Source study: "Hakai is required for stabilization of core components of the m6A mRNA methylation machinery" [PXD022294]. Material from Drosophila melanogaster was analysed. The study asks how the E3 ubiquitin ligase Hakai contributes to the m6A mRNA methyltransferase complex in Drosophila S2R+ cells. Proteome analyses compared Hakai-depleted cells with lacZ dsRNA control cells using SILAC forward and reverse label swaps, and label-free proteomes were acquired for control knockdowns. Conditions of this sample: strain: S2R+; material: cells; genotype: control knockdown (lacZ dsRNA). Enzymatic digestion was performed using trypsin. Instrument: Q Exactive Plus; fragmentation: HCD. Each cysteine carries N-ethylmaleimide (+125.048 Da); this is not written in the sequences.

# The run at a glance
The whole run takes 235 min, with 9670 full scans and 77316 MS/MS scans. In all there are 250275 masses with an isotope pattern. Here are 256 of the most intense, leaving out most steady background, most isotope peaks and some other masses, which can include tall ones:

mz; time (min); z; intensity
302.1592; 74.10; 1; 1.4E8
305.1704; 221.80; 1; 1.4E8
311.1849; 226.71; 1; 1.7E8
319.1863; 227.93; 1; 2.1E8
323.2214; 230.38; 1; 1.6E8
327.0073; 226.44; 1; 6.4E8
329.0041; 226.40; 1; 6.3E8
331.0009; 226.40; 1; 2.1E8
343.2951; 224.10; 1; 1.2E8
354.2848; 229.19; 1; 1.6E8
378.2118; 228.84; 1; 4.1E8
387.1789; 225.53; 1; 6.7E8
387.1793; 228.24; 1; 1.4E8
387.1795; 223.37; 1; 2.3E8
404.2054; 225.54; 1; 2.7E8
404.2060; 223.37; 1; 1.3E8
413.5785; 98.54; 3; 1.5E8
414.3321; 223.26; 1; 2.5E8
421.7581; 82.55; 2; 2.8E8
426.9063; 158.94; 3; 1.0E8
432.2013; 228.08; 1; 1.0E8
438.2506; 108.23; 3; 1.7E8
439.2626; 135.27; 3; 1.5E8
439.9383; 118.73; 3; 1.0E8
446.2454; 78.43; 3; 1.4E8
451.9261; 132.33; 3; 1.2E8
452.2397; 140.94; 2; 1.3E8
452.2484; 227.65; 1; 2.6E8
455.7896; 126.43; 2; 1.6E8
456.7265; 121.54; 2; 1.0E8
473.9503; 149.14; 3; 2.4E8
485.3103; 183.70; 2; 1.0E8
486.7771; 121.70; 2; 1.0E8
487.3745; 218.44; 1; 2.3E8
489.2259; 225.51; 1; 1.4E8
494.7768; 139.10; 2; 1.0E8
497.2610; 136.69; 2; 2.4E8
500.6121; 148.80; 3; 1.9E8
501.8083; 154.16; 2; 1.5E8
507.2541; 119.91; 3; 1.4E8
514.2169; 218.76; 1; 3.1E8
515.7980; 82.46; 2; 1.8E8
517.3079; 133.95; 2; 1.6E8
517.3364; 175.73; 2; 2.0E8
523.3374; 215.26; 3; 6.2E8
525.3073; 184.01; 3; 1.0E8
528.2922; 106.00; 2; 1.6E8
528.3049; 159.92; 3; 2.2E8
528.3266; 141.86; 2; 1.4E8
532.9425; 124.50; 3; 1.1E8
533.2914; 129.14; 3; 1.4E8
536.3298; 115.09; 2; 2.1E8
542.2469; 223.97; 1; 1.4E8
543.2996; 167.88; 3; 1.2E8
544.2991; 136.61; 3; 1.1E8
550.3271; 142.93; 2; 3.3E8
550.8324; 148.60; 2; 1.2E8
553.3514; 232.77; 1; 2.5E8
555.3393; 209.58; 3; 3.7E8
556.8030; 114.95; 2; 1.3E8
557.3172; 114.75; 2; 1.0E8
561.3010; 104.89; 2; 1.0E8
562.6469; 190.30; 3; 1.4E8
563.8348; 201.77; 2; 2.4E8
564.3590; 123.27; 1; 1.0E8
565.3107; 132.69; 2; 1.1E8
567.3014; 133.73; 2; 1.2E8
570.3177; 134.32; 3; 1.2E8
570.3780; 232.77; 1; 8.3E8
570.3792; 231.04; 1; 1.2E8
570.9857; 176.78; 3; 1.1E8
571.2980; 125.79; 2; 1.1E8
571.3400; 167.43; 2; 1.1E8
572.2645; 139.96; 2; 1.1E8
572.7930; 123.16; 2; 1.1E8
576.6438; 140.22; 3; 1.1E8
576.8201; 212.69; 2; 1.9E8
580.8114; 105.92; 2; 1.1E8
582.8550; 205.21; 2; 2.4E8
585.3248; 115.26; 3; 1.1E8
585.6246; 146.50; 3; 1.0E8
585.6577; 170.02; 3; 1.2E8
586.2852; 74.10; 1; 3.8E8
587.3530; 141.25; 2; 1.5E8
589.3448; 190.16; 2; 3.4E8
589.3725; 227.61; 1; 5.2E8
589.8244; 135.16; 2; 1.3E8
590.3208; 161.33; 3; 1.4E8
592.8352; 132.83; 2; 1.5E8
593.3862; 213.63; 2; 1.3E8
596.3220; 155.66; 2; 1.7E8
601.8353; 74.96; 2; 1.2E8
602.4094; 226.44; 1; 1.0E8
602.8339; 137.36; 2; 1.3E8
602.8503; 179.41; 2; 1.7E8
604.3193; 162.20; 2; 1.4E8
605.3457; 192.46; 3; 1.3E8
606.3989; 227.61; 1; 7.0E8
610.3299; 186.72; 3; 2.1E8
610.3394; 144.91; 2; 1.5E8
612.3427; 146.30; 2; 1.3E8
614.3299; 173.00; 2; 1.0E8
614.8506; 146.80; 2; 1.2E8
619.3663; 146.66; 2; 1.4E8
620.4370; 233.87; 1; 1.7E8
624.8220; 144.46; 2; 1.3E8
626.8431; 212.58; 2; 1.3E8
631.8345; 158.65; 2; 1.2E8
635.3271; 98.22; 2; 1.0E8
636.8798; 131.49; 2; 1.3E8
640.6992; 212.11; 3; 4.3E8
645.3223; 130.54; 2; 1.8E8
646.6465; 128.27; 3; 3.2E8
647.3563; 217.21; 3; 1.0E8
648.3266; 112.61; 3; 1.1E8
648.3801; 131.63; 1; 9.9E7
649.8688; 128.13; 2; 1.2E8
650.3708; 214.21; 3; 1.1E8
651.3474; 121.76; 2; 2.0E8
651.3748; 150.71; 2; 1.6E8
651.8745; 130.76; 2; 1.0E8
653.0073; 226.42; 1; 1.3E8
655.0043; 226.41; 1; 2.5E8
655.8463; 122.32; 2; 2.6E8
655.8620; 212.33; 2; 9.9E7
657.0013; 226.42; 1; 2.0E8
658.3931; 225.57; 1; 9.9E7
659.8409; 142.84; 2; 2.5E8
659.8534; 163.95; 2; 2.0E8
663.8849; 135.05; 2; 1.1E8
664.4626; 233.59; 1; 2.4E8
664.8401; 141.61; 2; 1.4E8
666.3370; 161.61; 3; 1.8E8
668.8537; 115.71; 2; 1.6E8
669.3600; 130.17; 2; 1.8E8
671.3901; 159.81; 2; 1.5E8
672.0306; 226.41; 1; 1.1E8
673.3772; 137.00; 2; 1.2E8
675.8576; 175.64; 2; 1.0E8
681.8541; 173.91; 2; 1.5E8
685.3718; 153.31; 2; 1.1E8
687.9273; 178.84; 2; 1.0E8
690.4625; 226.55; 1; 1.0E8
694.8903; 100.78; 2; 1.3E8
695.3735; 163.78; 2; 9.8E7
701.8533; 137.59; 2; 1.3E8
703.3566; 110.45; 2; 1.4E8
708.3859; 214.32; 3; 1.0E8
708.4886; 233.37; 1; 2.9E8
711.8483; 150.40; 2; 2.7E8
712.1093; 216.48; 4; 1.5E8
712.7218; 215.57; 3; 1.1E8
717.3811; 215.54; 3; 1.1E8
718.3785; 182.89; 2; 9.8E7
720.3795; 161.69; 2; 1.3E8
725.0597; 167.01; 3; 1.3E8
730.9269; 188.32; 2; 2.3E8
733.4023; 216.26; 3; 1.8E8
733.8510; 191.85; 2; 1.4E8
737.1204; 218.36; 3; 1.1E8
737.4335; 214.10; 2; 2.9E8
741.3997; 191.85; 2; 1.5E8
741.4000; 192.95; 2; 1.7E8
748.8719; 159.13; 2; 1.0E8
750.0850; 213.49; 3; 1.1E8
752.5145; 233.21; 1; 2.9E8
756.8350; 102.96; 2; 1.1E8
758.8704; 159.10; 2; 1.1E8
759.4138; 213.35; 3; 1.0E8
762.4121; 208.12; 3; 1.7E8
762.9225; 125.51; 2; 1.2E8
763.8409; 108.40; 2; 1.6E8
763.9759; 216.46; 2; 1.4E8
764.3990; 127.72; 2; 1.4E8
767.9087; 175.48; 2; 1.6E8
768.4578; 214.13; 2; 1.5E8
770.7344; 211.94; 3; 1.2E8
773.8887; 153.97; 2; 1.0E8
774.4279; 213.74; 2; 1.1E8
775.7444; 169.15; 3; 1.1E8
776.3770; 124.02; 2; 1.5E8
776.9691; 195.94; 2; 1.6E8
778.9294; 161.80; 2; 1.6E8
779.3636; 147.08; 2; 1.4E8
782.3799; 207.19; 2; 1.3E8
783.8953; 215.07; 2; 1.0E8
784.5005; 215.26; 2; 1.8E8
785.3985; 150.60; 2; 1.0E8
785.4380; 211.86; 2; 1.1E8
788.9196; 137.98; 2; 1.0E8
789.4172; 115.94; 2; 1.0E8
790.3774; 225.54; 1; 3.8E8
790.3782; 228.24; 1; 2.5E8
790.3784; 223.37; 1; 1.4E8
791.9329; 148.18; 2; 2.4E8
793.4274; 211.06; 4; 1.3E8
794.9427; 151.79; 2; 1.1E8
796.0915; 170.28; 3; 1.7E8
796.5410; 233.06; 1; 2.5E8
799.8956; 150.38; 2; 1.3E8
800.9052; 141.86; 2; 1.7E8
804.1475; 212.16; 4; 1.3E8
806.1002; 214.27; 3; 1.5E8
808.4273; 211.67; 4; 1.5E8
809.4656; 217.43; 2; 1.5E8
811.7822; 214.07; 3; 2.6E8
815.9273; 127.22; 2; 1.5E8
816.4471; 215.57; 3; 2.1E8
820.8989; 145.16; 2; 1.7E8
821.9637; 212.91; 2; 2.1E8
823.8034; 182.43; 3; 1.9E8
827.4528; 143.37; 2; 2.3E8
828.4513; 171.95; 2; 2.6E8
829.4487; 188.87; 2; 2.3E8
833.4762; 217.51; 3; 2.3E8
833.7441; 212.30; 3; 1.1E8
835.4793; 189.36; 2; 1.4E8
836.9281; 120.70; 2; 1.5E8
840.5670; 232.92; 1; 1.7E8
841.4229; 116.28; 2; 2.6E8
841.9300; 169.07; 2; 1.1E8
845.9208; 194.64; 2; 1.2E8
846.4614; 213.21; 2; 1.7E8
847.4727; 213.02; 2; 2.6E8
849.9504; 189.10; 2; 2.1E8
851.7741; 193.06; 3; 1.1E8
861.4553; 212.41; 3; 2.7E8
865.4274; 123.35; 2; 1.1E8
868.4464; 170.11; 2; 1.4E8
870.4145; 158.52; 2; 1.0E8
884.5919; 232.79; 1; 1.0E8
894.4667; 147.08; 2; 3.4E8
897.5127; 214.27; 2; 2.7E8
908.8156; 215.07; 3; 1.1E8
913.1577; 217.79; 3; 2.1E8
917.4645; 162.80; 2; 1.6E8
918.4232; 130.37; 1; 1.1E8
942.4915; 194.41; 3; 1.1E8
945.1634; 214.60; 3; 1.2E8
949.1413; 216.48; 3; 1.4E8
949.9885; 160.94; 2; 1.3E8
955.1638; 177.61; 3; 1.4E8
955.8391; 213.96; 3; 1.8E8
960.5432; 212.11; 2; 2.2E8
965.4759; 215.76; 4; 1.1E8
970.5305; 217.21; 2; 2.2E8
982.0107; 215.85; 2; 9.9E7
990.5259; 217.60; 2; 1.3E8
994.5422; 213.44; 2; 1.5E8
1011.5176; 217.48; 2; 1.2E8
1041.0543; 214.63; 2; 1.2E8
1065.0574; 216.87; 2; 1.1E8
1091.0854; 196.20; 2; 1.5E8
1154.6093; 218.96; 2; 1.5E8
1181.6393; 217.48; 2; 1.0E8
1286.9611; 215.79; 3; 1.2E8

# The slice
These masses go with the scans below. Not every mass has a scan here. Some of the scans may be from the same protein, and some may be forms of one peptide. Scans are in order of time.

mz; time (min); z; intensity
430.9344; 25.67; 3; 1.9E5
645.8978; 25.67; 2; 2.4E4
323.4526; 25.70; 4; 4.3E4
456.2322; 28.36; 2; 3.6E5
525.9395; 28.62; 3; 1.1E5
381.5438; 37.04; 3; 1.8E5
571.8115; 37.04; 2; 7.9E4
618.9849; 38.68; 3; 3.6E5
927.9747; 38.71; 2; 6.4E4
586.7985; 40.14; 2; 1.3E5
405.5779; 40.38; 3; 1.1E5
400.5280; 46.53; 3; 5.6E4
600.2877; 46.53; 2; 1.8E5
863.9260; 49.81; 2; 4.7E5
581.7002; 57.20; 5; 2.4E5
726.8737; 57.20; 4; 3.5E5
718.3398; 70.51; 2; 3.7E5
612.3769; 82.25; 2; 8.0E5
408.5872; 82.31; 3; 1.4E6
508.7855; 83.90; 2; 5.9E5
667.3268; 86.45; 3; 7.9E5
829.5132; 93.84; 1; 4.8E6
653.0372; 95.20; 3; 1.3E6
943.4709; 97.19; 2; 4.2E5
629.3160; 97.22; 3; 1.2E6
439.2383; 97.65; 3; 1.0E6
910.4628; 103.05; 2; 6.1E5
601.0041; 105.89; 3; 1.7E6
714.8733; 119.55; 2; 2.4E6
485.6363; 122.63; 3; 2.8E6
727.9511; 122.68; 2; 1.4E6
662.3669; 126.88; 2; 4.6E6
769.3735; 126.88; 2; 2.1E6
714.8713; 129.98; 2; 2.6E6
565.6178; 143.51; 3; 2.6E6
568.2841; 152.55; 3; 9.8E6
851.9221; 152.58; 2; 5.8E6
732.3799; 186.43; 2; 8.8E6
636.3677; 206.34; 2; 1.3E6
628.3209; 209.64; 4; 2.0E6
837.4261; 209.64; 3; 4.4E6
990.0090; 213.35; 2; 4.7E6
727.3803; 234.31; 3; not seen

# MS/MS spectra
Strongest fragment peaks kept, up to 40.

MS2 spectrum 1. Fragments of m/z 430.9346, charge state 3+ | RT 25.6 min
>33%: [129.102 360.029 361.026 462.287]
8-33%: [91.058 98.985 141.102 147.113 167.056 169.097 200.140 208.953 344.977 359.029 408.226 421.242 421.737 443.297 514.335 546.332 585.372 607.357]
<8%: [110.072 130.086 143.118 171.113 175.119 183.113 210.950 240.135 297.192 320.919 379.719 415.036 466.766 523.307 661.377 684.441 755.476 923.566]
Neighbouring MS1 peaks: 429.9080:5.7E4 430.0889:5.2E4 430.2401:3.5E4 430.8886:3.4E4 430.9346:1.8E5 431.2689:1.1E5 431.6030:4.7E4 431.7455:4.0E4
Best hit: AKPAPAAVAAPAKK (99%)
Matched peaks:
m/z 129.102: y1-H2O
m/z 130.086: y1-NH3
m/z 147.113: y1
m/z 183.113: b2-NH3
m/z 200.140: b2
m/z 240.135: APA internal
m/z 297.192: b3
m/z 408.226: PAPAA internal
m/z 443.297: y4
m/z 462.287: y10++
m/z 514.335: y5
m/z 546.332: y12++
m/z 585.372: y6
m/z 607.357: b7
m/z 684.441: y7
m/z 755.476: y8
m/z 923.566: y10

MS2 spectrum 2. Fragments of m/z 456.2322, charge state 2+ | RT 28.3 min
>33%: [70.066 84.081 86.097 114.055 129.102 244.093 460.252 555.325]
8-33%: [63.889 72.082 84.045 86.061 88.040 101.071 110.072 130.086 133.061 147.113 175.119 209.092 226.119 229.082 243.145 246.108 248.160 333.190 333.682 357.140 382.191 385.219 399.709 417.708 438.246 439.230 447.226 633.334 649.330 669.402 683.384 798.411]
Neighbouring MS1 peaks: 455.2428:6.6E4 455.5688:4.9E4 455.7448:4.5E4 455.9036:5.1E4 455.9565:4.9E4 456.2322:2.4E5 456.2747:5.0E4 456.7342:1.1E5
Best hit: [+42.0106]-ADQVAHTK (99%)
Matched peaks:
m/z 72.082: immonium V
m/z 84.045: immonium Q-NH3
m/z 84.081: immonium K-NH3
m/z 86.061: a1
m/z 88.040: immonium D
m/z 101.071: immonium Q
m/z 110.072: immonium H
m/z 114.055: b1
m/z 129.102: y1-H2O
m/z 130.086: y1-NH3
m/z 147.113: y1
m/z 229.082: b2
m/z 244.093: DQ internal
m/z 248.160: y2
m/z 333.190: y6-H2O++
m/z 333.682: y6-NH3++
m/z 357.140: b3
m/z 385.219: y3
m/z 399.709: y7++
m/z 438.246: y4-H2O
m/z 439.230: y4-NH3
m/z 447.226: p-H2O++
m/z 555.325: y5
m/z 683.384: y6
m/z 798.411: y7

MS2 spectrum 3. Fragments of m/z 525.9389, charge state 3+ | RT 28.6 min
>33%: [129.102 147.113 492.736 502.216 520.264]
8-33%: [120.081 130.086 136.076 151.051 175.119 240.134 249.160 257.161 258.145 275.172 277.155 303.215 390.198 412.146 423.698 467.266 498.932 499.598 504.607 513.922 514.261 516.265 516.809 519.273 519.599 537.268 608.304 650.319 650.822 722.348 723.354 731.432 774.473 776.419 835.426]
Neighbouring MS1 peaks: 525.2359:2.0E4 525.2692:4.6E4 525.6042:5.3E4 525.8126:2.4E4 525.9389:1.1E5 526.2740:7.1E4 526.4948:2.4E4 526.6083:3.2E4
Best hit: unassigned

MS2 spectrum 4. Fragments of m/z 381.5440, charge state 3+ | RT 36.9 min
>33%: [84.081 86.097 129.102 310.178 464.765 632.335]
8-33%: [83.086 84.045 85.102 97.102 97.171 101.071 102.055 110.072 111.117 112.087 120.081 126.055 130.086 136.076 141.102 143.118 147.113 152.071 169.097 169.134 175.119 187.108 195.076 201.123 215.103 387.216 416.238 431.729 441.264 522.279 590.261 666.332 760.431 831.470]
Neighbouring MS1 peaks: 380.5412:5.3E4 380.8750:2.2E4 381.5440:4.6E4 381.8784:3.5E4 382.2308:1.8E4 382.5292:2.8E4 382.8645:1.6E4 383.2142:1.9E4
Best hit: VDPAKSEQLR (99%)
Matched peaks:
m/z 84.045: immonium E-H2O
m/z 84.081: immonium K-NH3
m/z 86.097: immonium L/I
m/z 101.071: immonium Q
m/z 102.055: immonium E
m/z 112.087: immonium R-NH3
m/z 175.119: y1
m/z 187.108: a2
m/z 215.103: b2
m/z 310.178: y8+++
m/z 416.238: y7++
m/z 464.765: y8++
m/z 522.279: y9++
m/z 632.335: y5
m/z 760.431: y6
m/z 831.470: y7

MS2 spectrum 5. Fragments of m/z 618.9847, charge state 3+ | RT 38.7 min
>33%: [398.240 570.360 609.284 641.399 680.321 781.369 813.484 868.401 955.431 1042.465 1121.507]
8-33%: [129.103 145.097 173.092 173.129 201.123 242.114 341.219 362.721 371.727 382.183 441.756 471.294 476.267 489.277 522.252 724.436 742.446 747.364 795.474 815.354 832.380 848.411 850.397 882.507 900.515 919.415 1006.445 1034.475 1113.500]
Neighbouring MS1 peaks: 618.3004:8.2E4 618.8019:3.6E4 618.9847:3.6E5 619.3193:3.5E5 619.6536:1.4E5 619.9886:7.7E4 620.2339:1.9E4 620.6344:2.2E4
Best hit: KTAVAVATASSSTASSNSSK (99%)
Matched peaks:
m/z 129.103: y1-H2O
m/z 145.097: TA-CO internal
m/z 173.092: TA internal
m/z 341.219: AVAV internal
m/z 362.721: b8-H2O++
m/z 371.727: b8++
m/z 382.183: y8-H2O++
m/z 398.240: b9-H2O++
m/z 441.756: b10-H2O++
m/z 471.294: b5
m/z 522.252: y5
m/z 570.360: b6
m/z 609.284: y6
m/z 641.399: b7
m/z 680.321: y7
m/z 724.436: b8-H2O
m/z 742.446: b8
m/z 781.369: y8
m/z 795.474: b9-H2O
m/z 813.484: b9
m/z 850.397: y9-H2O
m/z 868.401: y9
m/z 882.507: b10-H2O
m/z 900.515: b10
m/z 955.431: y10
m/z 1042.465: y11
m/z 1113.500: y12
Likely interfering peptide: ISGETEESVQR [z=2] - b2 201.123, y4 489.277, y6 747.364, y7 848.411, y9 1034.475, y10 1121.507

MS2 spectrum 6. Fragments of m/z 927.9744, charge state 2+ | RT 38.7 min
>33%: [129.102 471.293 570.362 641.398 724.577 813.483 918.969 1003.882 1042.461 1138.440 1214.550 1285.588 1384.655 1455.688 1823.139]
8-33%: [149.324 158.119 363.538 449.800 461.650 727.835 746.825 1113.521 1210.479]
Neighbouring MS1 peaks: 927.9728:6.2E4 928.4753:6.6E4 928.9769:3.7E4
The same neutral mass as scan 5, in a different charge state and at about the same time. The peaks in common include that scan's b5, b6, b7, b9 and y11.
Best hit: KTAVAVATASSSTASSNSSK (90%)
Matched peaks:
m/z 129.102: y1-H2O
m/z 471.293: b5
m/z 570.362: b6
m/z 641.398: b7
m/z 813.483: b9
m/z 918.969: p-H2O++
m/z 1042.461: y11
m/z 1214.550: y13
m/z 1285.588: y14
m/z 1384.655: y15
m/z 1455.688: y16

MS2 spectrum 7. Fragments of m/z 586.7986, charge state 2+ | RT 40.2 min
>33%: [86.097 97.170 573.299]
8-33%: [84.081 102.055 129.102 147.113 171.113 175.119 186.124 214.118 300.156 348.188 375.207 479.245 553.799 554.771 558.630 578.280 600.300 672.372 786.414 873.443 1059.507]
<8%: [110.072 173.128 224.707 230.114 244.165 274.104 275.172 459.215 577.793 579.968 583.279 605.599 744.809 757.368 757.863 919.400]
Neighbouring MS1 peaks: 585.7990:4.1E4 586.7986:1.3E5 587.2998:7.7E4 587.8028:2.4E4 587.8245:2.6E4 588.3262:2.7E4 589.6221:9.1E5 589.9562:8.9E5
Best hit: LGESNVPQSGGK (99%)
Matched peaks:
m/z 84.081: immonium K-NH3
m/z 86.097: immonium L/I
m/z 102.055: immonium E
m/z 129.102: y1-H2O
m/z 147.113: y1
m/z 171.113: b2
m/z 186.124: y2-H2O
m/z 214.118: NV internal
m/z 274.104: GES internal
m/z 300.156: b3
m/z 348.188: y4
m/z 459.215: y5-NH3
m/z 573.299: y6
m/z 577.793: p-H2O++
m/z 583.279: b6-NH3
m/z 600.300: b6
m/z 672.372: y7
m/z 786.414: y8
m/z 873.443: y9
m/z 1059.507: y11

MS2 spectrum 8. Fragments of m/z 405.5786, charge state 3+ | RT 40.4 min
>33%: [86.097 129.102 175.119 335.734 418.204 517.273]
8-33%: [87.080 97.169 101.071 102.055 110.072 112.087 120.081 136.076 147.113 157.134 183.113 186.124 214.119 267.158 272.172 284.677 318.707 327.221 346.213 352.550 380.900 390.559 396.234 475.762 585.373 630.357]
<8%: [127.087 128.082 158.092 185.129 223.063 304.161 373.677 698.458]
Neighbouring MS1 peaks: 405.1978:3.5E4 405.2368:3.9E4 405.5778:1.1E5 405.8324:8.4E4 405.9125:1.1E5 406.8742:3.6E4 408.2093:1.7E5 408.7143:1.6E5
Best hit: KKLSQIVNER (99%)
Matched peaks:
m/z 86.097: immonium L/I
m/z 101.071: immonium Q
m/z 102.055: immonium E
m/z 112.087: immonium R-NH3
m/z 129.102: b2++
m/z 158.092: y1-NH3
m/z 175.119: y1
m/z 186.124: VN-CO internal
m/z 214.119: VN internal
m/z 284.677: b5-NH3++
m/z 304.161: y2
m/z 418.204: y3
m/z 517.273: y4
m/z 585.373: b5
m/z 630.357: y5
m/z 698.458: b6

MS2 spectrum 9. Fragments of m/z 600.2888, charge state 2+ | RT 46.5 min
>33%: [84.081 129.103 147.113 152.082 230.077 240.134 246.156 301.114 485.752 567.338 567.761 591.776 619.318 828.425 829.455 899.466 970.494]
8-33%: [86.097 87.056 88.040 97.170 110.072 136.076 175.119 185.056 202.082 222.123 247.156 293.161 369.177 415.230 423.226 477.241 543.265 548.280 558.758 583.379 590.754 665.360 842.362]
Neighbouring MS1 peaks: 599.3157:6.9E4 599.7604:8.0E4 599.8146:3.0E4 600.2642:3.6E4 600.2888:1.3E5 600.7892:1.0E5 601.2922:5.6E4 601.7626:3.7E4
Best hit: NDAAYNKFEK (99%)
Matched peaks:
m/z 84.081: immonium K-NH3
m/z 87.056: a1
m/z 88.040: immonium D
m/z 129.103: y1-H2O
m/z 136.076: immonium Y
m/z 147.113: y1
m/z 202.082: a2
m/z 230.077: b2
m/z 301.114: b3
m/z 423.226: y3
m/z 477.241: y8-NH3++
m/z 485.752: y8++
m/z 543.265: y9++
m/z 591.776: p-NH3++
m/z 665.360: y5
m/z 828.425: y6
m/z 899.466: y7
m/z 970.494: y8

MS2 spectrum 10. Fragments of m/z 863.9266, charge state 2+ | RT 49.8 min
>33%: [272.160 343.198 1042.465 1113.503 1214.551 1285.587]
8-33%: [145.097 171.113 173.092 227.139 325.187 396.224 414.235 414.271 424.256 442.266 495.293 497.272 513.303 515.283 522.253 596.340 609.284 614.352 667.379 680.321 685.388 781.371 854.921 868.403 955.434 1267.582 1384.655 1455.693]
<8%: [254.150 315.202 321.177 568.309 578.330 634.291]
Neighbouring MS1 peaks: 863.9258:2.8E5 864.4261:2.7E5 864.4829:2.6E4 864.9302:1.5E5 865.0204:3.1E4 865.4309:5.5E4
Against scan 5, this peptide measures about 128.09 Da lighter. Recurring here: that scan's y5, y6, y7, y8, y9, y10, y11 and y12. Moved by the same mass: scan 5's b5 to 343.198 (b4 here), b6 to 442.266 (b5 here), b7 to 513.303 (b6 here), b8 to 614.352 (b7 here), b9 to 685.388 (b8 here).
Best hit: TAVAVATASSSTASSNSSK (99%)
Matched peaks:
m/z 145.097: a2
m/z 171.113: AV internal
m/z 173.092: b2
m/z 254.150: b3-H2O
m/z 272.160: b3
m/z 315.202: a4
m/z 321.177: y3
m/z 325.187: b4-H2O
m/z 343.198: b4
m/z 414.271: a5
m/z 424.256: b5-H2O
m/z 442.266: b5
m/z 495.293: b6-H2O
m/z 513.303: b6
m/z 522.253: y5
m/z 596.340: b7-H2O
m/z 609.284: y6
m/z 614.352: b7
m/z 634.291: y14-H2O++
m/z 667.379: b8-H2O
m/z 680.321: y7
m/z 685.388: b8
m/z 781.371: y8
m/z 854.921: p-H2O++
m/z 868.403: y9
m/z 955.434: y10
m/z 1042.465: y11
m/z 1113.503: y12
m/z 1214.551: y13
m/z 1267.582: y14-H2O
m/z 1285.587: y14
m/z 1384.655: y15
m/z 1455.693: y16

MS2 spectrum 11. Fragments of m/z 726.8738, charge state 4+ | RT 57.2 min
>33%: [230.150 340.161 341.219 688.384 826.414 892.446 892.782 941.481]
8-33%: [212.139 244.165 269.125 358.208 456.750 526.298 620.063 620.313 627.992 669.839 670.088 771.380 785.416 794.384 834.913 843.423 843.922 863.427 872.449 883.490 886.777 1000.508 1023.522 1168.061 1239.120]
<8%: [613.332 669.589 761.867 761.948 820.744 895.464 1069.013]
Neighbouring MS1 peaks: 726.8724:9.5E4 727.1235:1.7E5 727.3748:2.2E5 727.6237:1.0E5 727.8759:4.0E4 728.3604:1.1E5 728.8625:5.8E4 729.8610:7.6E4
Best hit: TKPTPGGQQQPVQQHSNAHAAESIAPPK (90%)
Matched peaks:
m/z 212.139: b2-H2O
m/z 230.150: b2
m/z 244.165: y2
m/z 340.161: PGGQ internal
m/z 341.219: y3
m/z 627.992: y18+++
m/z 669.589: y26++++
m/z 826.414: y24+++
m/z 834.913: y16-NH3++
m/z 843.423: y16++
m/z 843.922: y16++ M+1
m/z 883.490: y9
m/z 892.446: y26+++
m/z 892.782: y26+++ M+1
m/z 895.464: b9
m/z 941.481: y18++
m/z 1023.522: b10
m/z 1239.120: y24++

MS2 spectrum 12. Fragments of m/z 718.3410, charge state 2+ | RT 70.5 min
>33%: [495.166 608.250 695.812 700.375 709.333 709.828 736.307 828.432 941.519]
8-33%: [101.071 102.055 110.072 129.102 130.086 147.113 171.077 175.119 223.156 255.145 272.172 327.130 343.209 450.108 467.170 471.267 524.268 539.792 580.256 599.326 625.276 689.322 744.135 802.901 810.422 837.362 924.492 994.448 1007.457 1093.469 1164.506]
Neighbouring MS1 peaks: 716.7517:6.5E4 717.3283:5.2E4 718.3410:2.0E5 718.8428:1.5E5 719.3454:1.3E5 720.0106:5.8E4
Best hit: CEHLQTQQAPR (99%)
Matched peaks:
m/z 101.071: immonium Q
m/z 102.055: immonium E
m/z 110.072: immonium H
m/z 175.119: y1
m/z 255.145: y2-NH3
m/z 272.172: y2
m/z 343.209: y3
m/z 467.170: a3
m/z 471.267: y4
m/z 495.166: b3
m/z 539.792: y9++
m/z 580.256: a4
m/z 599.326: y5
m/z 608.250: b4
m/z 700.375: y6
m/z 709.333: p-H2O++
m/z 709.828: p-NH3++
m/z 736.307: b5
m/z 810.422: y7-H2O
m/z 828.432: y7
m/z 837.362: b6
m/z 924.492: y8-NH3
m/z 941.519: y8
m/z 1093.469: b8
m/z 1164.506: b9

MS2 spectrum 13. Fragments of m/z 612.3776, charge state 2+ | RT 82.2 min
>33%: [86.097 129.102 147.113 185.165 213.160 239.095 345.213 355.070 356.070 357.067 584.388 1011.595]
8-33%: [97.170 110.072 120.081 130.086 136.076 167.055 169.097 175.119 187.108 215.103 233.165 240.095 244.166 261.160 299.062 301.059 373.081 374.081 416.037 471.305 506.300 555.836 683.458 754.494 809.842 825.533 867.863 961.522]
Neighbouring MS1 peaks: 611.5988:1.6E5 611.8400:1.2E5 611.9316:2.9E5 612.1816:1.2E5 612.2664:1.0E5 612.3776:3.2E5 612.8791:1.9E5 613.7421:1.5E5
Best hit: LVGEAAVIARPK (99%)
Matched peaks:
m/z 86.097: immonium L/I
m/z 129.102: y1-H2O
m/z 130.086: y1-NH3
m/z 147.113: y1
m/z 185.165: a2
m/z 213.160: b2
m/z 244.166: y2
m/z 471.305: y4
m/z 506.300: y10++
m/z 555.836: y11++
m/z 584.388: y5
m/z 683.458: y6
m/z 754.494: y7
m/z 825.533: y8
m/z 1011.595: y10

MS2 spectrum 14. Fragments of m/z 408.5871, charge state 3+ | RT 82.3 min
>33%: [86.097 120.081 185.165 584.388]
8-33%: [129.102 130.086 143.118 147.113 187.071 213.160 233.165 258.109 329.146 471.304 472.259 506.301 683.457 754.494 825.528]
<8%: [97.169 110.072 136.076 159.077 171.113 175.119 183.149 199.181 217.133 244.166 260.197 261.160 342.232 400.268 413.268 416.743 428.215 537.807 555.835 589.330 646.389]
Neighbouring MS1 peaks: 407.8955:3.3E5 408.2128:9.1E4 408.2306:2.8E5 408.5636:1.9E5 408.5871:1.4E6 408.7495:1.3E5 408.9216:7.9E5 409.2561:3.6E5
The same neutral mass as scan 13, at another charge and at about the same time. Shared peaks include scan 13's y2, y4, y5, y6, y7, y8, y10++ and y11++.
Best hit: LVGEAAVIARPK (99%)
Matched peaks:
m/z 86.097: immonium L/I
m/z 129.102: y1-H2O
m/z 130.086: y1-NH3
m/z 143.118: AV-CO internal
m/z 147.113: y1
m/z 159.077: GE-CO internal
m/z 171.113: AV internal
m/z 185.165: a2
m/z 187.071: GE internal
m/z 213.160: b2
m/z 244.166: y2
m/z 258.109: GEA internal
m/z 329.146: GEAA internal
m/z 342.232: y6++
m/z 400.268: y3
m/z 413.268: y8++
m/z 471.304: y4
m/z 506.301: y10++
m/z 555.835: y11++
m/z 584.388: y5
m/z 683.457: y6
m/z 754.494: y7
m/z 825.528: y8

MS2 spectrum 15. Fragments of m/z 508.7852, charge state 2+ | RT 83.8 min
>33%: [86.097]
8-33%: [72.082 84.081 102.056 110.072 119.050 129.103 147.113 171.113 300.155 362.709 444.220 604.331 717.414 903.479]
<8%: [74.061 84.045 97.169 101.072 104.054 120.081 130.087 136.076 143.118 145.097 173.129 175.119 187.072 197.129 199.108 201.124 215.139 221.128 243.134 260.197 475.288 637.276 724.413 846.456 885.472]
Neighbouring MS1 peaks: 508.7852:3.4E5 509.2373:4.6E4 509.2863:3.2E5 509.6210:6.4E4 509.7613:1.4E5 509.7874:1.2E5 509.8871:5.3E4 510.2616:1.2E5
Best hit: IGELETNIK (99%)
Matched peaks:
m/z 74.061: immonium T
m/z 84.045: immonium E-H2O
m/z 84.081: immonium K-NH3
m/z 86.097: immonium L/I
m/z 102.056: immonium E
m/z 129.103: y1-H2O
m/z 130.087: y1-NH3
m/z 143.118: a2
m/z 147.113: y1
m/z 171.113: b2
m/z 187.072: GE internal
m/z 215.139: EL-CO internal
m/z 243.134: EL internal
m/z 260.197: y2
m/z 300.155: b3
m/z 475.288: y4
m/z 604.331: y5
m/z 717.414: y6
m/z 846.456: y7
m/z 885.472: y8-H2O
m/z 903.479: y8

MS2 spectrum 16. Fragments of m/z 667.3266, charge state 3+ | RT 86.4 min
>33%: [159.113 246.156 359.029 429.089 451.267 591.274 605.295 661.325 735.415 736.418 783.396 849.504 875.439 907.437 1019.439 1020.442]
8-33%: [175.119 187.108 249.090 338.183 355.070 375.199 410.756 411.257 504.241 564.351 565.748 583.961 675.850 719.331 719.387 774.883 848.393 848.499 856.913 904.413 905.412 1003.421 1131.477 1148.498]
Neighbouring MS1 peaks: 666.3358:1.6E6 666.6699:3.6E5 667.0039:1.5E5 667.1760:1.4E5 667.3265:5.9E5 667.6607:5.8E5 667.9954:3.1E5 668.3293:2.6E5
Best hit: SVTM[+15.9949]QSISSSLKETM[+15.9949]NPK (60%)
Matched peaks:
m/z 159.113: a2
m/z 187.108: b2
m/z 605.295: y16+++
m/z 661.325: p-H2O+++
m/z 675.850: y12++
m/z 774.883: y14-NH3++
m/z 783.396: y14++
m/z 848.393: y15-NH3++
m/z 856.913: y15++
m/z 875.439: y16-CH4SO++
m/z 907.437: y16++

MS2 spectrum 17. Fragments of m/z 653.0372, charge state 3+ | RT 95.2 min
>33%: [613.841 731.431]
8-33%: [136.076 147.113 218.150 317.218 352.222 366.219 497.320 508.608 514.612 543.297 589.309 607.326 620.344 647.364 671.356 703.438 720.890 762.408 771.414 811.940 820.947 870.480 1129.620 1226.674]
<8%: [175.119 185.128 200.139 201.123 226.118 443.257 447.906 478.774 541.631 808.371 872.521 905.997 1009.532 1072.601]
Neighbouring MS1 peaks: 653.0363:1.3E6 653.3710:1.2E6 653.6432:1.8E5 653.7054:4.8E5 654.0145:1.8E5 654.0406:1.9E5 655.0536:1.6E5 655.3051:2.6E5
Best hit: RVQLPHPGAEQQVTVVAK (99%)
Matched peaks:
m/z 147.113: y1
m/z 200.139: y2-H2O
m/z 201.123: y2-NH3
m/z 218.150: y2
m/z 226.118: PGA internal
m/z 317.218: y3
m/z 366.219: b6++
m/z 443.257: b8++
m/z 478.774: b9++
m/z 497.320: b4
m/z 543.297: b10++
m/z 607.326: b11++
m/z 613.841: y12++
m/z 647.364: p-NH3+++
m/z 671.356: b12++
m/z 703.438: a6
m/z 720.890: b13++
m/z 731.431: b6
m/z 762.408: b14-H2O++
m/z 771.414: b14++
m/z 811.940: b15-H2O++
m/z 820.947: b15++
m/z 870.480: b16++
m/z 872.521: y8
m/z 905.997: b17++
m/z 1072.601: y10
m/z 1129.620: y11
m/z 1226.674: y12

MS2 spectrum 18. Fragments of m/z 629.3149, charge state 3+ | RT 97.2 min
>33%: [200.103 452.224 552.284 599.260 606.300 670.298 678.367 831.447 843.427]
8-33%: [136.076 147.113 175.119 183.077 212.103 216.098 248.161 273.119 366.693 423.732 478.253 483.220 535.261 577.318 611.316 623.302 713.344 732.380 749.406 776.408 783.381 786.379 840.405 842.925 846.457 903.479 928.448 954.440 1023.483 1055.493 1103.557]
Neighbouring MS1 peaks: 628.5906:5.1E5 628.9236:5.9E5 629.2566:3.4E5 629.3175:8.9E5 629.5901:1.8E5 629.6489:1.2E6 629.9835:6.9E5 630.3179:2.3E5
Best hit: NPALHQAVTNGLAM[+15.9949]GGYR (99%)
Matched peaks:
m/z 136.076: immonium Y
m/z 175.119: y1
m/z 200.103: QA internal
m/z 212.103: b2
m/z 216.098: TN internal
m/z 273.119: TNG internal
m/z 366.693: b7++
m/z 452.224: y4
m/z 535.261: y5-CH4SO
m/z 552.284: b11++
m/z 599.260: y5
m/z 606.300: y6-CH4SO
m/z 670.298: y6
m/z 732.380: b7
m/z 776.408: y8-CH4SO
m/z 783.381: y7
m/z 831.447: b8
m/z 840.405: y8
m/z 954.440: y9
m/z 1055.493: y10
m/z 1103.557: b11

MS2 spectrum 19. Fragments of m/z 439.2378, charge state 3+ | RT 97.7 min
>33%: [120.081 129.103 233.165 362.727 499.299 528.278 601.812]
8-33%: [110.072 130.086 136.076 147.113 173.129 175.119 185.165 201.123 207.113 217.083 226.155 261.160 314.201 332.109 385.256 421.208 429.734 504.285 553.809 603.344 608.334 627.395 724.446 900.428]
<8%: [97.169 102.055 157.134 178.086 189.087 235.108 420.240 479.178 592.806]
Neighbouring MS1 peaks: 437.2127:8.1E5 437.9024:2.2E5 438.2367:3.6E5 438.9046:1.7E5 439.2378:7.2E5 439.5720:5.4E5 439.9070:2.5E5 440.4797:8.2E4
Best hit: LFSEDPKNPLR (99%)
Matched peaks:
m/z 102.055: immonium E
m/z 120.081: immonium F
m/z 175.119: y1
m/z 189.087: SE-CO internal
m/z 207.113: FS-CO internal
m/z 217.083: SE internal
m/z 226.155: PK internal
m/z 233.165: a2
m/z 235.108: FS internal
m/z 261.160: b2
m/z 314.201: y5++
m/z 332.109: SED internal
m/z 362.727: y6++
m/z 385.256: y3
m/z 420.240: y7++
m/z 479.178: FSED internal
m/z 499.299: y4
m/z 528.278: y9++
m/z 592.806: y10-H2O++
m/z 601.812: y10++
m/z 627.395: y5
m/z 724.446: y6

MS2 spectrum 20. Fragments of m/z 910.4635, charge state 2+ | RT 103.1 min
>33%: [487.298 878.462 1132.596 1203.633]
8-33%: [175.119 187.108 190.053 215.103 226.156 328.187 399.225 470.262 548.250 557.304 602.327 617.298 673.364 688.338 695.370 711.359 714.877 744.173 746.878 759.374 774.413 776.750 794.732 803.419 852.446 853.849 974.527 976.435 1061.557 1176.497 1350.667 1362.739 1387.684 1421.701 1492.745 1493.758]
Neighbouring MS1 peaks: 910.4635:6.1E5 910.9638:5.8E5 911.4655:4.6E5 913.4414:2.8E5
Best hit: DVIAAM[+15.9949]AASSITADPSKR (99%)
Matched peaks:
m/z 175.119: y1
m/z 187.108: a2
m/z 215.103: b2
m/z 328.187: b3
m/z 399.225: b4
m/z 470.262: b5
m/z 487.298: y4
m/z 602.327: y5
m/z 617.298: b6
m/z 673.364: y6
m/z 688.338: b7
m/z 695.370: b8-CH4SO
m/z 711.359: y14++
m/z 714.877: y15-CH4SO++
m/z 746.878: y15++
m/z 759.374: b8
m/z 774.413: y7
m/z 803.419: y16++
m/z 878.462: p-CH4SO++
m/z 974.527: y9
m/z 1061.557: y10
m/z 1132.596: y11
m/z 1203.633: y12
m/z 1350.667: y13
m/z 1421.701: y14
m/z 1492.745: y15
m/z 1493.758: y15 M+1

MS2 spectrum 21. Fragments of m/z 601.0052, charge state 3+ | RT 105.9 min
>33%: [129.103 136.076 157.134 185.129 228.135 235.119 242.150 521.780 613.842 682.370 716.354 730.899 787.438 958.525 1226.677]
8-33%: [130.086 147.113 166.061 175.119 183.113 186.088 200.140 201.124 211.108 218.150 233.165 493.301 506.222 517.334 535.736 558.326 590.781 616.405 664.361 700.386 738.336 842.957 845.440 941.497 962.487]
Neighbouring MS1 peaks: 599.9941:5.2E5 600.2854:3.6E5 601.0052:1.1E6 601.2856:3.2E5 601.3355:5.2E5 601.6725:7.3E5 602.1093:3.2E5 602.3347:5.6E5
Relative to scan 17, this peptide measures about 156.10 Da lighter. The peaks in common include scan 17's y1, y2, y12 and y12++.
Best hit: VQLPHPGAEQQVTVVAK (99%)
Matched peaks:
m/z 129.103: y1-H2O
m/z 130.086: y1-NH3
m/z 147.113: y1
m/z 200.140: a2
m/z 201.124: y2-NH3
m/z 211.108: b2-NH3
m/z 218.150: y2
m/z 228.135: b2
m/z 517.334: y5
m/z 613.842: y12++
m/z 616.405: y6
m/z 682.370: y13++
m/z 730.899: y14++
m/z 787.438: y15++
m/z 842.957: y16-NH3++
m/z 1226.677: y12

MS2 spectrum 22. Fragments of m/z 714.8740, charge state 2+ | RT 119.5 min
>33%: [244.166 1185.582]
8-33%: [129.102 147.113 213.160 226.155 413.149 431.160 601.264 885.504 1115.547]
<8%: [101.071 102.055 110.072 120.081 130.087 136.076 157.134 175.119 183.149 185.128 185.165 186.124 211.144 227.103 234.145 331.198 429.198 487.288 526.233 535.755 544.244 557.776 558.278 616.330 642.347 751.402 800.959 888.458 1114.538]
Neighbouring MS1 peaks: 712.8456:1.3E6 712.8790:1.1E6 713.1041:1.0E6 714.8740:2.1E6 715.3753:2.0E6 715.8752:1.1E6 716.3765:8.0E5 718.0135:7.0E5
Best hit: CTTLGIVEKDPK (99%)
Matched peaks:
m/z 102.055: immonium E
m/z 129.102: y1-H2O
m/z 130.087: y1-NH3
m/z 147.113: y1
m/z 185.165: IV-CO internal
m/z 213.160: IV internal
m/z 226.155: y2-H2O
m/z 244.166: y2
m/z 413.149: b3-H2O
m/z 431.160: b3
m/z 487.288: y4
m/z 526.233: b4-H2O
m/z 544.244: b4
m/z 601.264: b5
m/z 616.330: y5
m/z 885.504: y8
m/z 1185.582: b10

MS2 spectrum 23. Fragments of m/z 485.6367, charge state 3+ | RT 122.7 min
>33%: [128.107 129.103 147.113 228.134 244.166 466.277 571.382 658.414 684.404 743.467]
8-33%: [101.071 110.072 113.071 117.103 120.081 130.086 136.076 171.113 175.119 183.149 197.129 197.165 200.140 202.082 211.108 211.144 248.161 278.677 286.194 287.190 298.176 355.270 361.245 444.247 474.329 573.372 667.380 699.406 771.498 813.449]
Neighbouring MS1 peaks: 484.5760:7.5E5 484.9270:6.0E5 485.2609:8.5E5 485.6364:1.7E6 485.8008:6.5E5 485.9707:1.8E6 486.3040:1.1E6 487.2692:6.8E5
Best hit: KILSNQLSPLLTK (99%)
Matched peaks:
m/z 101.071: immonium Q
m/z 129.103: y1-H2O
m/z 130.086: y1-NH3
m/z 147.113: y1
m/z 248.161: y2
m/z 278.677: b5++
m/z 286.194: y5++
m/z 298.176: LSP internal
m/z 355.270: b3
m/z 361.245: y3
m/z 474.329: y4
m/z 571.382: y5
m/z 658.414: y6
m/z 667.380: b6-NH3
m/z 684.404: b6
m/z 771.498: y7

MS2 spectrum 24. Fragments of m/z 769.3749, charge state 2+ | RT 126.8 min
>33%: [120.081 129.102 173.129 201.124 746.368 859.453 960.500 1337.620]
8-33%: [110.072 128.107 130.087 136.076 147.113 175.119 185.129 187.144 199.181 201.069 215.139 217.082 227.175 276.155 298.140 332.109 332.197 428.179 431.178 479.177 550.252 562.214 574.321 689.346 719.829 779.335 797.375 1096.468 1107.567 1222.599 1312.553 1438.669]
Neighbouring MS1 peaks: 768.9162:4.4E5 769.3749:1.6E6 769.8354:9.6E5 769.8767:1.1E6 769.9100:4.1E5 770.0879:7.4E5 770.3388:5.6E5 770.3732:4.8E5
Best hit: VTDDFTLGDANIEK (99%)
Matched peaks:
m/z 120.081: immonium F
m/z 129.102: y1-H2O
m/z 130.087: y1-NH3
m/z 147.113: y1
m/z 173.129: a2
m/z 187.144: TL-CO internal
m/z 201.124: b2
m/z 215.139: TL internal
m/z 217.082: TD internal
m/z 276.155: y2
m/z 298.140: b3-H2O
m/z 332.109: TDD internal
m/z 431.178: b4
m/z 479.177: TDDF internal
m/z 574.321: y5
m/z 689.346: y6
m/z 746.368: y7
m/z 859.453: y8
m/z 960.500: y9
m/z 1107.567: y10
m/z 1222.599: y11
m/z 1337.620: y12
m/z 1438.669: y13

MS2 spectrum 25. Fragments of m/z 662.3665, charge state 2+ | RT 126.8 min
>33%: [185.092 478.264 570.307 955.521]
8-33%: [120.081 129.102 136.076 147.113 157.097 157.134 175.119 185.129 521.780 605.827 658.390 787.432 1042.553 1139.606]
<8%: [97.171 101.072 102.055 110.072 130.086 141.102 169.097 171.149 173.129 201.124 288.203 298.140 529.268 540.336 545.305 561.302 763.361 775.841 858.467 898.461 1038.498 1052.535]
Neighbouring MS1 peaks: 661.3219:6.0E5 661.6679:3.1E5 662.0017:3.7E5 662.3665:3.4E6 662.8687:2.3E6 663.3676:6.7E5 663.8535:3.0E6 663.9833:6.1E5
Best hit: LAPSPAELQELR (99%)
Matched peaks:
m/z 101.072: immonium Q
m/z 102.055: immonium E
m/z 141.102: AP-CO internal
m/z 157.097: PS-CO internal
m/z 157.134: a2
m/z 169.097: AP internal
m/z 175.119: y1
m/z 185.092: PS internal
m/z 185.129: b2
m/z 288.203: y2
m/z 298.140: PAE internal
m/z 478.264: y8++
m/z 521.780: y9++
m/z 545.305: y4
m/z 561.302: y10-H2O++
m/z 570.307: y10++
m/z 605.827: y11++
m/z 658.390: y5
m/z 787.432: y6
m/z 858.467: y7
m/z 955.521: y8
m/z 1042.553: y9
m/z 1139.606: y10

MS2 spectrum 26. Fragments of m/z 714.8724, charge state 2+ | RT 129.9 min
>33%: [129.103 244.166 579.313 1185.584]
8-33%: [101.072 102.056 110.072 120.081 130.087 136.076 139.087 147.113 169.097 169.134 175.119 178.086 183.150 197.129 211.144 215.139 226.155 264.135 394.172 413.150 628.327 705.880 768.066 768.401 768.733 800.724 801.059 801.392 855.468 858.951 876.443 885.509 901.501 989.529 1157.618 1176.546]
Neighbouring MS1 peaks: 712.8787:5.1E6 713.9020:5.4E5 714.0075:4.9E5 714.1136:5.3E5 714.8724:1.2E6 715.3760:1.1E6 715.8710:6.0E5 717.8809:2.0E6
Same precursor as scan 22, but 10 min later. The peaks in common include scan 22's b10, y1, y2 and y8.
Best hit: CTTLGIVEKDPK (90%)
Matched peaks:
m/z 102.056: immonium E
m/z 129.103: y1-H2O
m/z 130.087: y1-NH3
m/z 147.113: y1
m/z 226.155: y2-H2O
m/z 244.166: y2
m/z 413.150: b3-H2O
m/z 705.880: p-H2O++
m/z 885.509: y8
m/z 1185.584: b10

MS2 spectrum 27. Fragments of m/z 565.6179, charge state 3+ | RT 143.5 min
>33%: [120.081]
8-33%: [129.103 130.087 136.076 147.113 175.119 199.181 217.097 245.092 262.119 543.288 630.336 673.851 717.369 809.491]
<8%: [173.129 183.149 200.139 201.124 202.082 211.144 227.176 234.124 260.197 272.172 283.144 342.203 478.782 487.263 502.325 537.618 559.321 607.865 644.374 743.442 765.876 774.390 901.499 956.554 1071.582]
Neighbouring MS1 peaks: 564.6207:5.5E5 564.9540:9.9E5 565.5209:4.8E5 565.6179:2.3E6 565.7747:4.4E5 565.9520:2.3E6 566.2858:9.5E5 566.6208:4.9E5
Best hit: FNSSSTDFGHLELIK (99%)
Matched peaks:
m/z 120.081: immonium F
m/z 129.103: y1-H2O
m/z 130.087: y1-NH3
m/z 147.113: y1
m/z 199.181: LI-CO internal
m/z 202.082: NS internal
m/z 227.176: LI internal
m/z 234.124: a2
m/z 245.092: b2-NH3
m/z 260.197: y2
m/z 262.119: b2
m/z 478.782: y8++
m/z 502.325: y4
m/z 630.336: y11++
m/z 673.851: y12++
m/z 717.369: y13++
m/z 774.390: y14++
m/z 809.491: y7
m/z 956.554: y8
m/z 1071.582: y9

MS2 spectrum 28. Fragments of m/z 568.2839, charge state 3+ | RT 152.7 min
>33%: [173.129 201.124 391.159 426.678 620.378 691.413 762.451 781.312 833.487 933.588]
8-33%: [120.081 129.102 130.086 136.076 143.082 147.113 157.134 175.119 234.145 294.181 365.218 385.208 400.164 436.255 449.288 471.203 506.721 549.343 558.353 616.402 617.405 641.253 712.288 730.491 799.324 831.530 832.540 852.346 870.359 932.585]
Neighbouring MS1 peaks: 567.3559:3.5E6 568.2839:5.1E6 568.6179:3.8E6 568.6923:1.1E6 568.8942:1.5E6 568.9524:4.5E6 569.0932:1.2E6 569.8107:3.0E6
Best hit: HTDATDASAAAAALAAFK (99%)
Matched peaks:
m/z 120.081: immonium F
m/z 129.102: y1-H2O
m/z 130.086: y1-NH3
m/z 143.082: AA internal
m/z 147.113: y1
m/z 294.181: y2
m/z 365.218: y3
m/z 391.159: b8-H2O++
m/z 400.164: b8++
m/z 426.678: b9-H2O++
m/z 436.255: y4
m/z 471.203: b10++
m/z 506.721: b11++
m/z 549.343: y5
m/z 620.378: y6
m/z 641.253: b6
m/z 691.413: y7
m/z 712.288: b7
m/z 762.451: y8
m/z 781.312: b8-H2O
m/z 799.324: b8
m/z 833.487: y9
m/z 852.346: b9-H2O
m/z 870.359: b9

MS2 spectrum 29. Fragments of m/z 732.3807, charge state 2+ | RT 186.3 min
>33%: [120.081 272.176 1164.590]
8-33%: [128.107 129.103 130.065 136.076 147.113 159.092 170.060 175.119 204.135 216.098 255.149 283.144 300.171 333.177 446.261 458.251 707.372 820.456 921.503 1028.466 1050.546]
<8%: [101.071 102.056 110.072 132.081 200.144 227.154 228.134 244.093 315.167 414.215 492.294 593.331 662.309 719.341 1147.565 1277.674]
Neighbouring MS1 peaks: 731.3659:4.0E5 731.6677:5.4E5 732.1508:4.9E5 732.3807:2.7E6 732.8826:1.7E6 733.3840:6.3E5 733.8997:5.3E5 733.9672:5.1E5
Best hit: WINETLNFIEGK (99%)
Matched peaks:
m/z 102.056: immonium E
m/z 120.081: immonium F
m/z 129.103: y1-H2O
m/z 147.113: y1
m/z 159.092: immonium W
m/z 204.135: y2
m/z 216.098: NE-CO internal
m/z 228.134: IN internal
m/z 244.093: NE internal
m/z 272.176: a2
m/z 300.171: b2
m/z 315.167: y3-H2O
m/z 333.177: y3
m/z 414.215: b3
m/z 446.261: y4
m/z 593.331: y5
m/z 707.372: y6
m/z 820.456: y7
m/z 921.503: y8
m/z 1050.546: y9
m/z 1147.565: y10-NH3
m/z 1164.590: y10
m/z 1277.674: y11

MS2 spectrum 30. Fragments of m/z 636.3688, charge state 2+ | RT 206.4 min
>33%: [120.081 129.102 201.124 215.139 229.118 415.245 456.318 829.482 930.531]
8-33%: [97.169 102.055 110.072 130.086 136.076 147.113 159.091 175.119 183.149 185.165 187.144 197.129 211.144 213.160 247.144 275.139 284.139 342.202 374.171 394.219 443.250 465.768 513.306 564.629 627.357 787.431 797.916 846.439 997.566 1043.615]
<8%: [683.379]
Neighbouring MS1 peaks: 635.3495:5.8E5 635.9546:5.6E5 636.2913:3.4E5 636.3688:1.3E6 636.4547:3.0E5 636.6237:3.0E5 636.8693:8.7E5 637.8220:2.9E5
Best hit: DLLTPFEPVLK (99%)
Matched peaks:
m/z 102.055: immonium E
m/z 120.081: immonium F
m/z 129.102: y1-H2O
m/z 130.086: y1-NH3
m/z 147.113: y1
m/z 185.165: VL-CO internal
m/z 187.144: LT-CO internal
m/z 197.129: PV internal
m/z 201.124: a2
m/z 213.160: VL internal
m/z 215.139: LT internal
m/z 229.118: b2
m/z 342.202: b3
m/z 374.171: PFE internal
m/z 415.245: y7++
m/z 443.250: b4
m/z 456.318: y4
m/z 465.768: y8++
m/z 513.306: y9-H2O++
m/z 627.357: p-H2O++
m/z 683.379: PFEPVL internal
m/z 829.482: y7
m/z 930.531: y8
m/z 1043.615: y9

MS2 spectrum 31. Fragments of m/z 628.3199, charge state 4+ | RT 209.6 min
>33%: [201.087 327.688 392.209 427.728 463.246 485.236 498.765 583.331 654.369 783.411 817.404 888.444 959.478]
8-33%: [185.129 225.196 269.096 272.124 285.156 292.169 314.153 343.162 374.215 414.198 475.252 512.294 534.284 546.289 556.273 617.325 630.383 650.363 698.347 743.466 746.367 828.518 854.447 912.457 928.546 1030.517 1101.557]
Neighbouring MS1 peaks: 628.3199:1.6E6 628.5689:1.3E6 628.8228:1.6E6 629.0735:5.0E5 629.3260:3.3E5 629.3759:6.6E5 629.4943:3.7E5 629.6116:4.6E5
Best hit: RAAAAAAAEAAAAAEAAAAAAAEAAAEQK (99%)
Matched peaks:
m/z 201.087: AE internal
m/z 272.124: AAE internal
m/z 285.156: AAAA internal
m/z 292.169: b7++
m/z 327.688: b8++
m/z 343.162: AAAE internal
m/z 392.209: b9++
m/z 427.728: b10++
m/z 463.246: b11++
m/z 475.252: y4
m/z 498.765: b12++
m/z 512.294: b6
m/z 534.284: b13++
m/z 546.289: y5
m/z 583.331: b7
m/z 617.325: y6
m/z 654.369: b8
m/z 746.367: y7
m/z 783.411: b9
m/z 817.404: y8
m/z 854.447: b10
m/z 888.444: y9
m/z 959.478: y10
m/z 1030.517: y11
m/z 1101.557: y12

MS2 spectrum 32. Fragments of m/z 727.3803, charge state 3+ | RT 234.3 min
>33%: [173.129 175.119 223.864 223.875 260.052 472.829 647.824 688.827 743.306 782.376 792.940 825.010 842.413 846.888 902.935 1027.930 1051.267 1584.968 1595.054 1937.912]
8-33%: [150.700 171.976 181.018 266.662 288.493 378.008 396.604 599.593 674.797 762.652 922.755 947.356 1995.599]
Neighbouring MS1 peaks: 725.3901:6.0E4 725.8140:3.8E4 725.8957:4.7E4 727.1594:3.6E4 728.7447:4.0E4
Best hit: none found

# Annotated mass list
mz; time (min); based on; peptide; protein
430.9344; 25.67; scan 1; AKPAPAAVAAPAKK; Uncharacterized protein, isoform H (Q9VG05)
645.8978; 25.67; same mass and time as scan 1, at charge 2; AKPAPAAVAAPAKK; Uncharacterized protein, isoform H (Q9VG05)
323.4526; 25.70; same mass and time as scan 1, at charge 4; AKPAPAAVAAPAKK; Uncharacterized protein, isoform H (Q9VG05)
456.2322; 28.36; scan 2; [+42.0106]-ADQVAHTK; Uncharacterized protein, isoform H (Q9VG05)
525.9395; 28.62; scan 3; no label; -
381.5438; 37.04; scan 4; VDPAKSEQLR; Uncharacterized protein, isoform H (Q9VG05)
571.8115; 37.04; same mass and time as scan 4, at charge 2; VDPAKSEQLR; Uncharacterized protein, isoform H (Q9VG05)
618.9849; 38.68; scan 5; KTAVAVATASSSTASSNSSK; Uncharacterized protein, isoform H (Q9VG05)
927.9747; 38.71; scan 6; KTAVAVATASSSTASSNSSK; Uncharacterized protein, isoform H (Q9VG05)
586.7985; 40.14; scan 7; LGESNVPQSGGK; Uncharacterized protein, isoform H (Q9VG05)
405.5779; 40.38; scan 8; KKLSQIVNER; Uncharacterized protein, isoform H (Q9VG05)
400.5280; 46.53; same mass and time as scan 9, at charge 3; NDAAYNKFEK; Uncharacterized protein, isoform H (Q9VG05)
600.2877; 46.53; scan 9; NDAAYNKFEK; Uncharacterized protein, isoform H (Q9VG05)
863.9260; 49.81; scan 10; TAVAVATASSSTASSNSSK; Uncharacterized protein, isoform H (Q9VG05)
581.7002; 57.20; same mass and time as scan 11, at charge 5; TKPTPGGQQQPVQQHSNAHAAESIAPPK; Uncharacterized protein, isoform H (Q9VG05)
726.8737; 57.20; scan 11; TKPTPGGQQQPVQQHSNAHAAESIAPPK; Uncharacterized protein, isoform H (Q9VG05)
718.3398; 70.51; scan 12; CEHLQTQQAPR; Uncharacterized protein, isoform H (Q9VG05)
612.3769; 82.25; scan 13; LVGEAAVIARPK; Uncharacterized protein, isoform H (Q9VG05)
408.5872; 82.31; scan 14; LVGEAAVIARPK; Uncharacterized protein, isoform H (Q9VG05)
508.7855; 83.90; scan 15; IGELETNIK; Uncharacterized protein, isoform H (Q9VG05)
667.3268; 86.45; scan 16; SVTM[+15.9949]QSISSSLKETM[+15.9949]NPK (uncertain); Tmep, if the peptide is right
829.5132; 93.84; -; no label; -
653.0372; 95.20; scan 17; RVQLPHPGAEQQVTVVAK; Uncharacterized protein, isoform H (Q9VG05)
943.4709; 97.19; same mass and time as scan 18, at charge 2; NPALHQAVTNGLAM[+15.9949]GGYR; Uncharacterized protein, isoform H (Q9VG05)
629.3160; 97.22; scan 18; NPALHQAVTNGLAM[+15.9949]GGYR; Uncharacterized protein, isoform H (Q9VG05)
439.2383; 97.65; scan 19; LFSEDPKNPLR; Uncharacterized protein, isoform H (Q9VG05)
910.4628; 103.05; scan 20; DVIAAM[+15.9949]AASSITADPSKR; Uncharacterized protein, isoform H (Q9VG05)
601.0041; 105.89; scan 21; VQLPHPGAEQQVTVVAK; Uncharacterized protein, isoform H (Q9VG05)
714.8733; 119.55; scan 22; CTTLGIVEKDPK; Uncharacterized protein, isoform H (Q9VG05)
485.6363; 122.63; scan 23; KILSNQLSPLLTK; Uncharacterized protein, isoform H (Q9VG05)
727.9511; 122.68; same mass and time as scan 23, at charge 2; KILSNQLSPLLTK; Uncharacterized protein, isoform H (Q9VG05)
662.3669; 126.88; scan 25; LAPSPAELQELR; Uncharacterized protein, isoform H (Q9VG05)
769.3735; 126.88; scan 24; VTDDFTLGDANIEK; Uncharacterized protein, isoform H (Q9VG05)
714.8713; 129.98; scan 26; CTTLGIVEKDPK; Uncharacterized protein, isoform H (Q9VG05)
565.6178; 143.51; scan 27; FNSSSTDFGHLELIK; Uncharacterized protein, isoform H (Q9VG05)
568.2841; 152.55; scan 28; HTDATDASAAAAALAAFK; Uncharacterized protein, isoform H (Q9VG05)
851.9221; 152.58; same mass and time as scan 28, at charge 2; HTDATDASAAAAALAAFK; Uncharacterized protein, isoform H (Q9VG05)
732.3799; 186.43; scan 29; WINETLNFIEGK; Uncharacterized protein, isoform H (Q9VG05)
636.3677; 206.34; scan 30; DLLTPFEPVLK; Tmep
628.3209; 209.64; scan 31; RAAAAAAAEAAAAAEAAAAAAAEAAAEQK; Uncharacterized protein, isoform H (Q9VG05)
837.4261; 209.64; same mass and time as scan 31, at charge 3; RAAAAAAAEAAAAAEAAAAAAAEAAAEQK; Uncharacterized protein, isoform H (Q9VG05)
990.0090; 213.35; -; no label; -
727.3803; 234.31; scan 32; no label; -

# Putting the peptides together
- Scans 1, 2, 4, 5, 6, 7, 8, 9, 10, 11, 12, 13, 14, 15, 17, 18, 19, 20, 21, 22, 23, 24, 25, 26, 27, 28, 29 and 31: 25 peptides of Uncharacterized protein, isoform H (Dmel\CG7518, Q9VG05). These scans cover residues 2-9, 180-190, 265-274, 586-597, 709-721, 751-762, 786-800, 834-847, 882-893, 948-957, 1035-1052, 1088-1099, 1167-1175, 1287-1304, 1310-1327, 1384-1412, 1423-1442, 1564-1577, 1660-1670, 1678-1705, 1802-1811, 2021-2038 and 2130-2141 of its 2464 residues.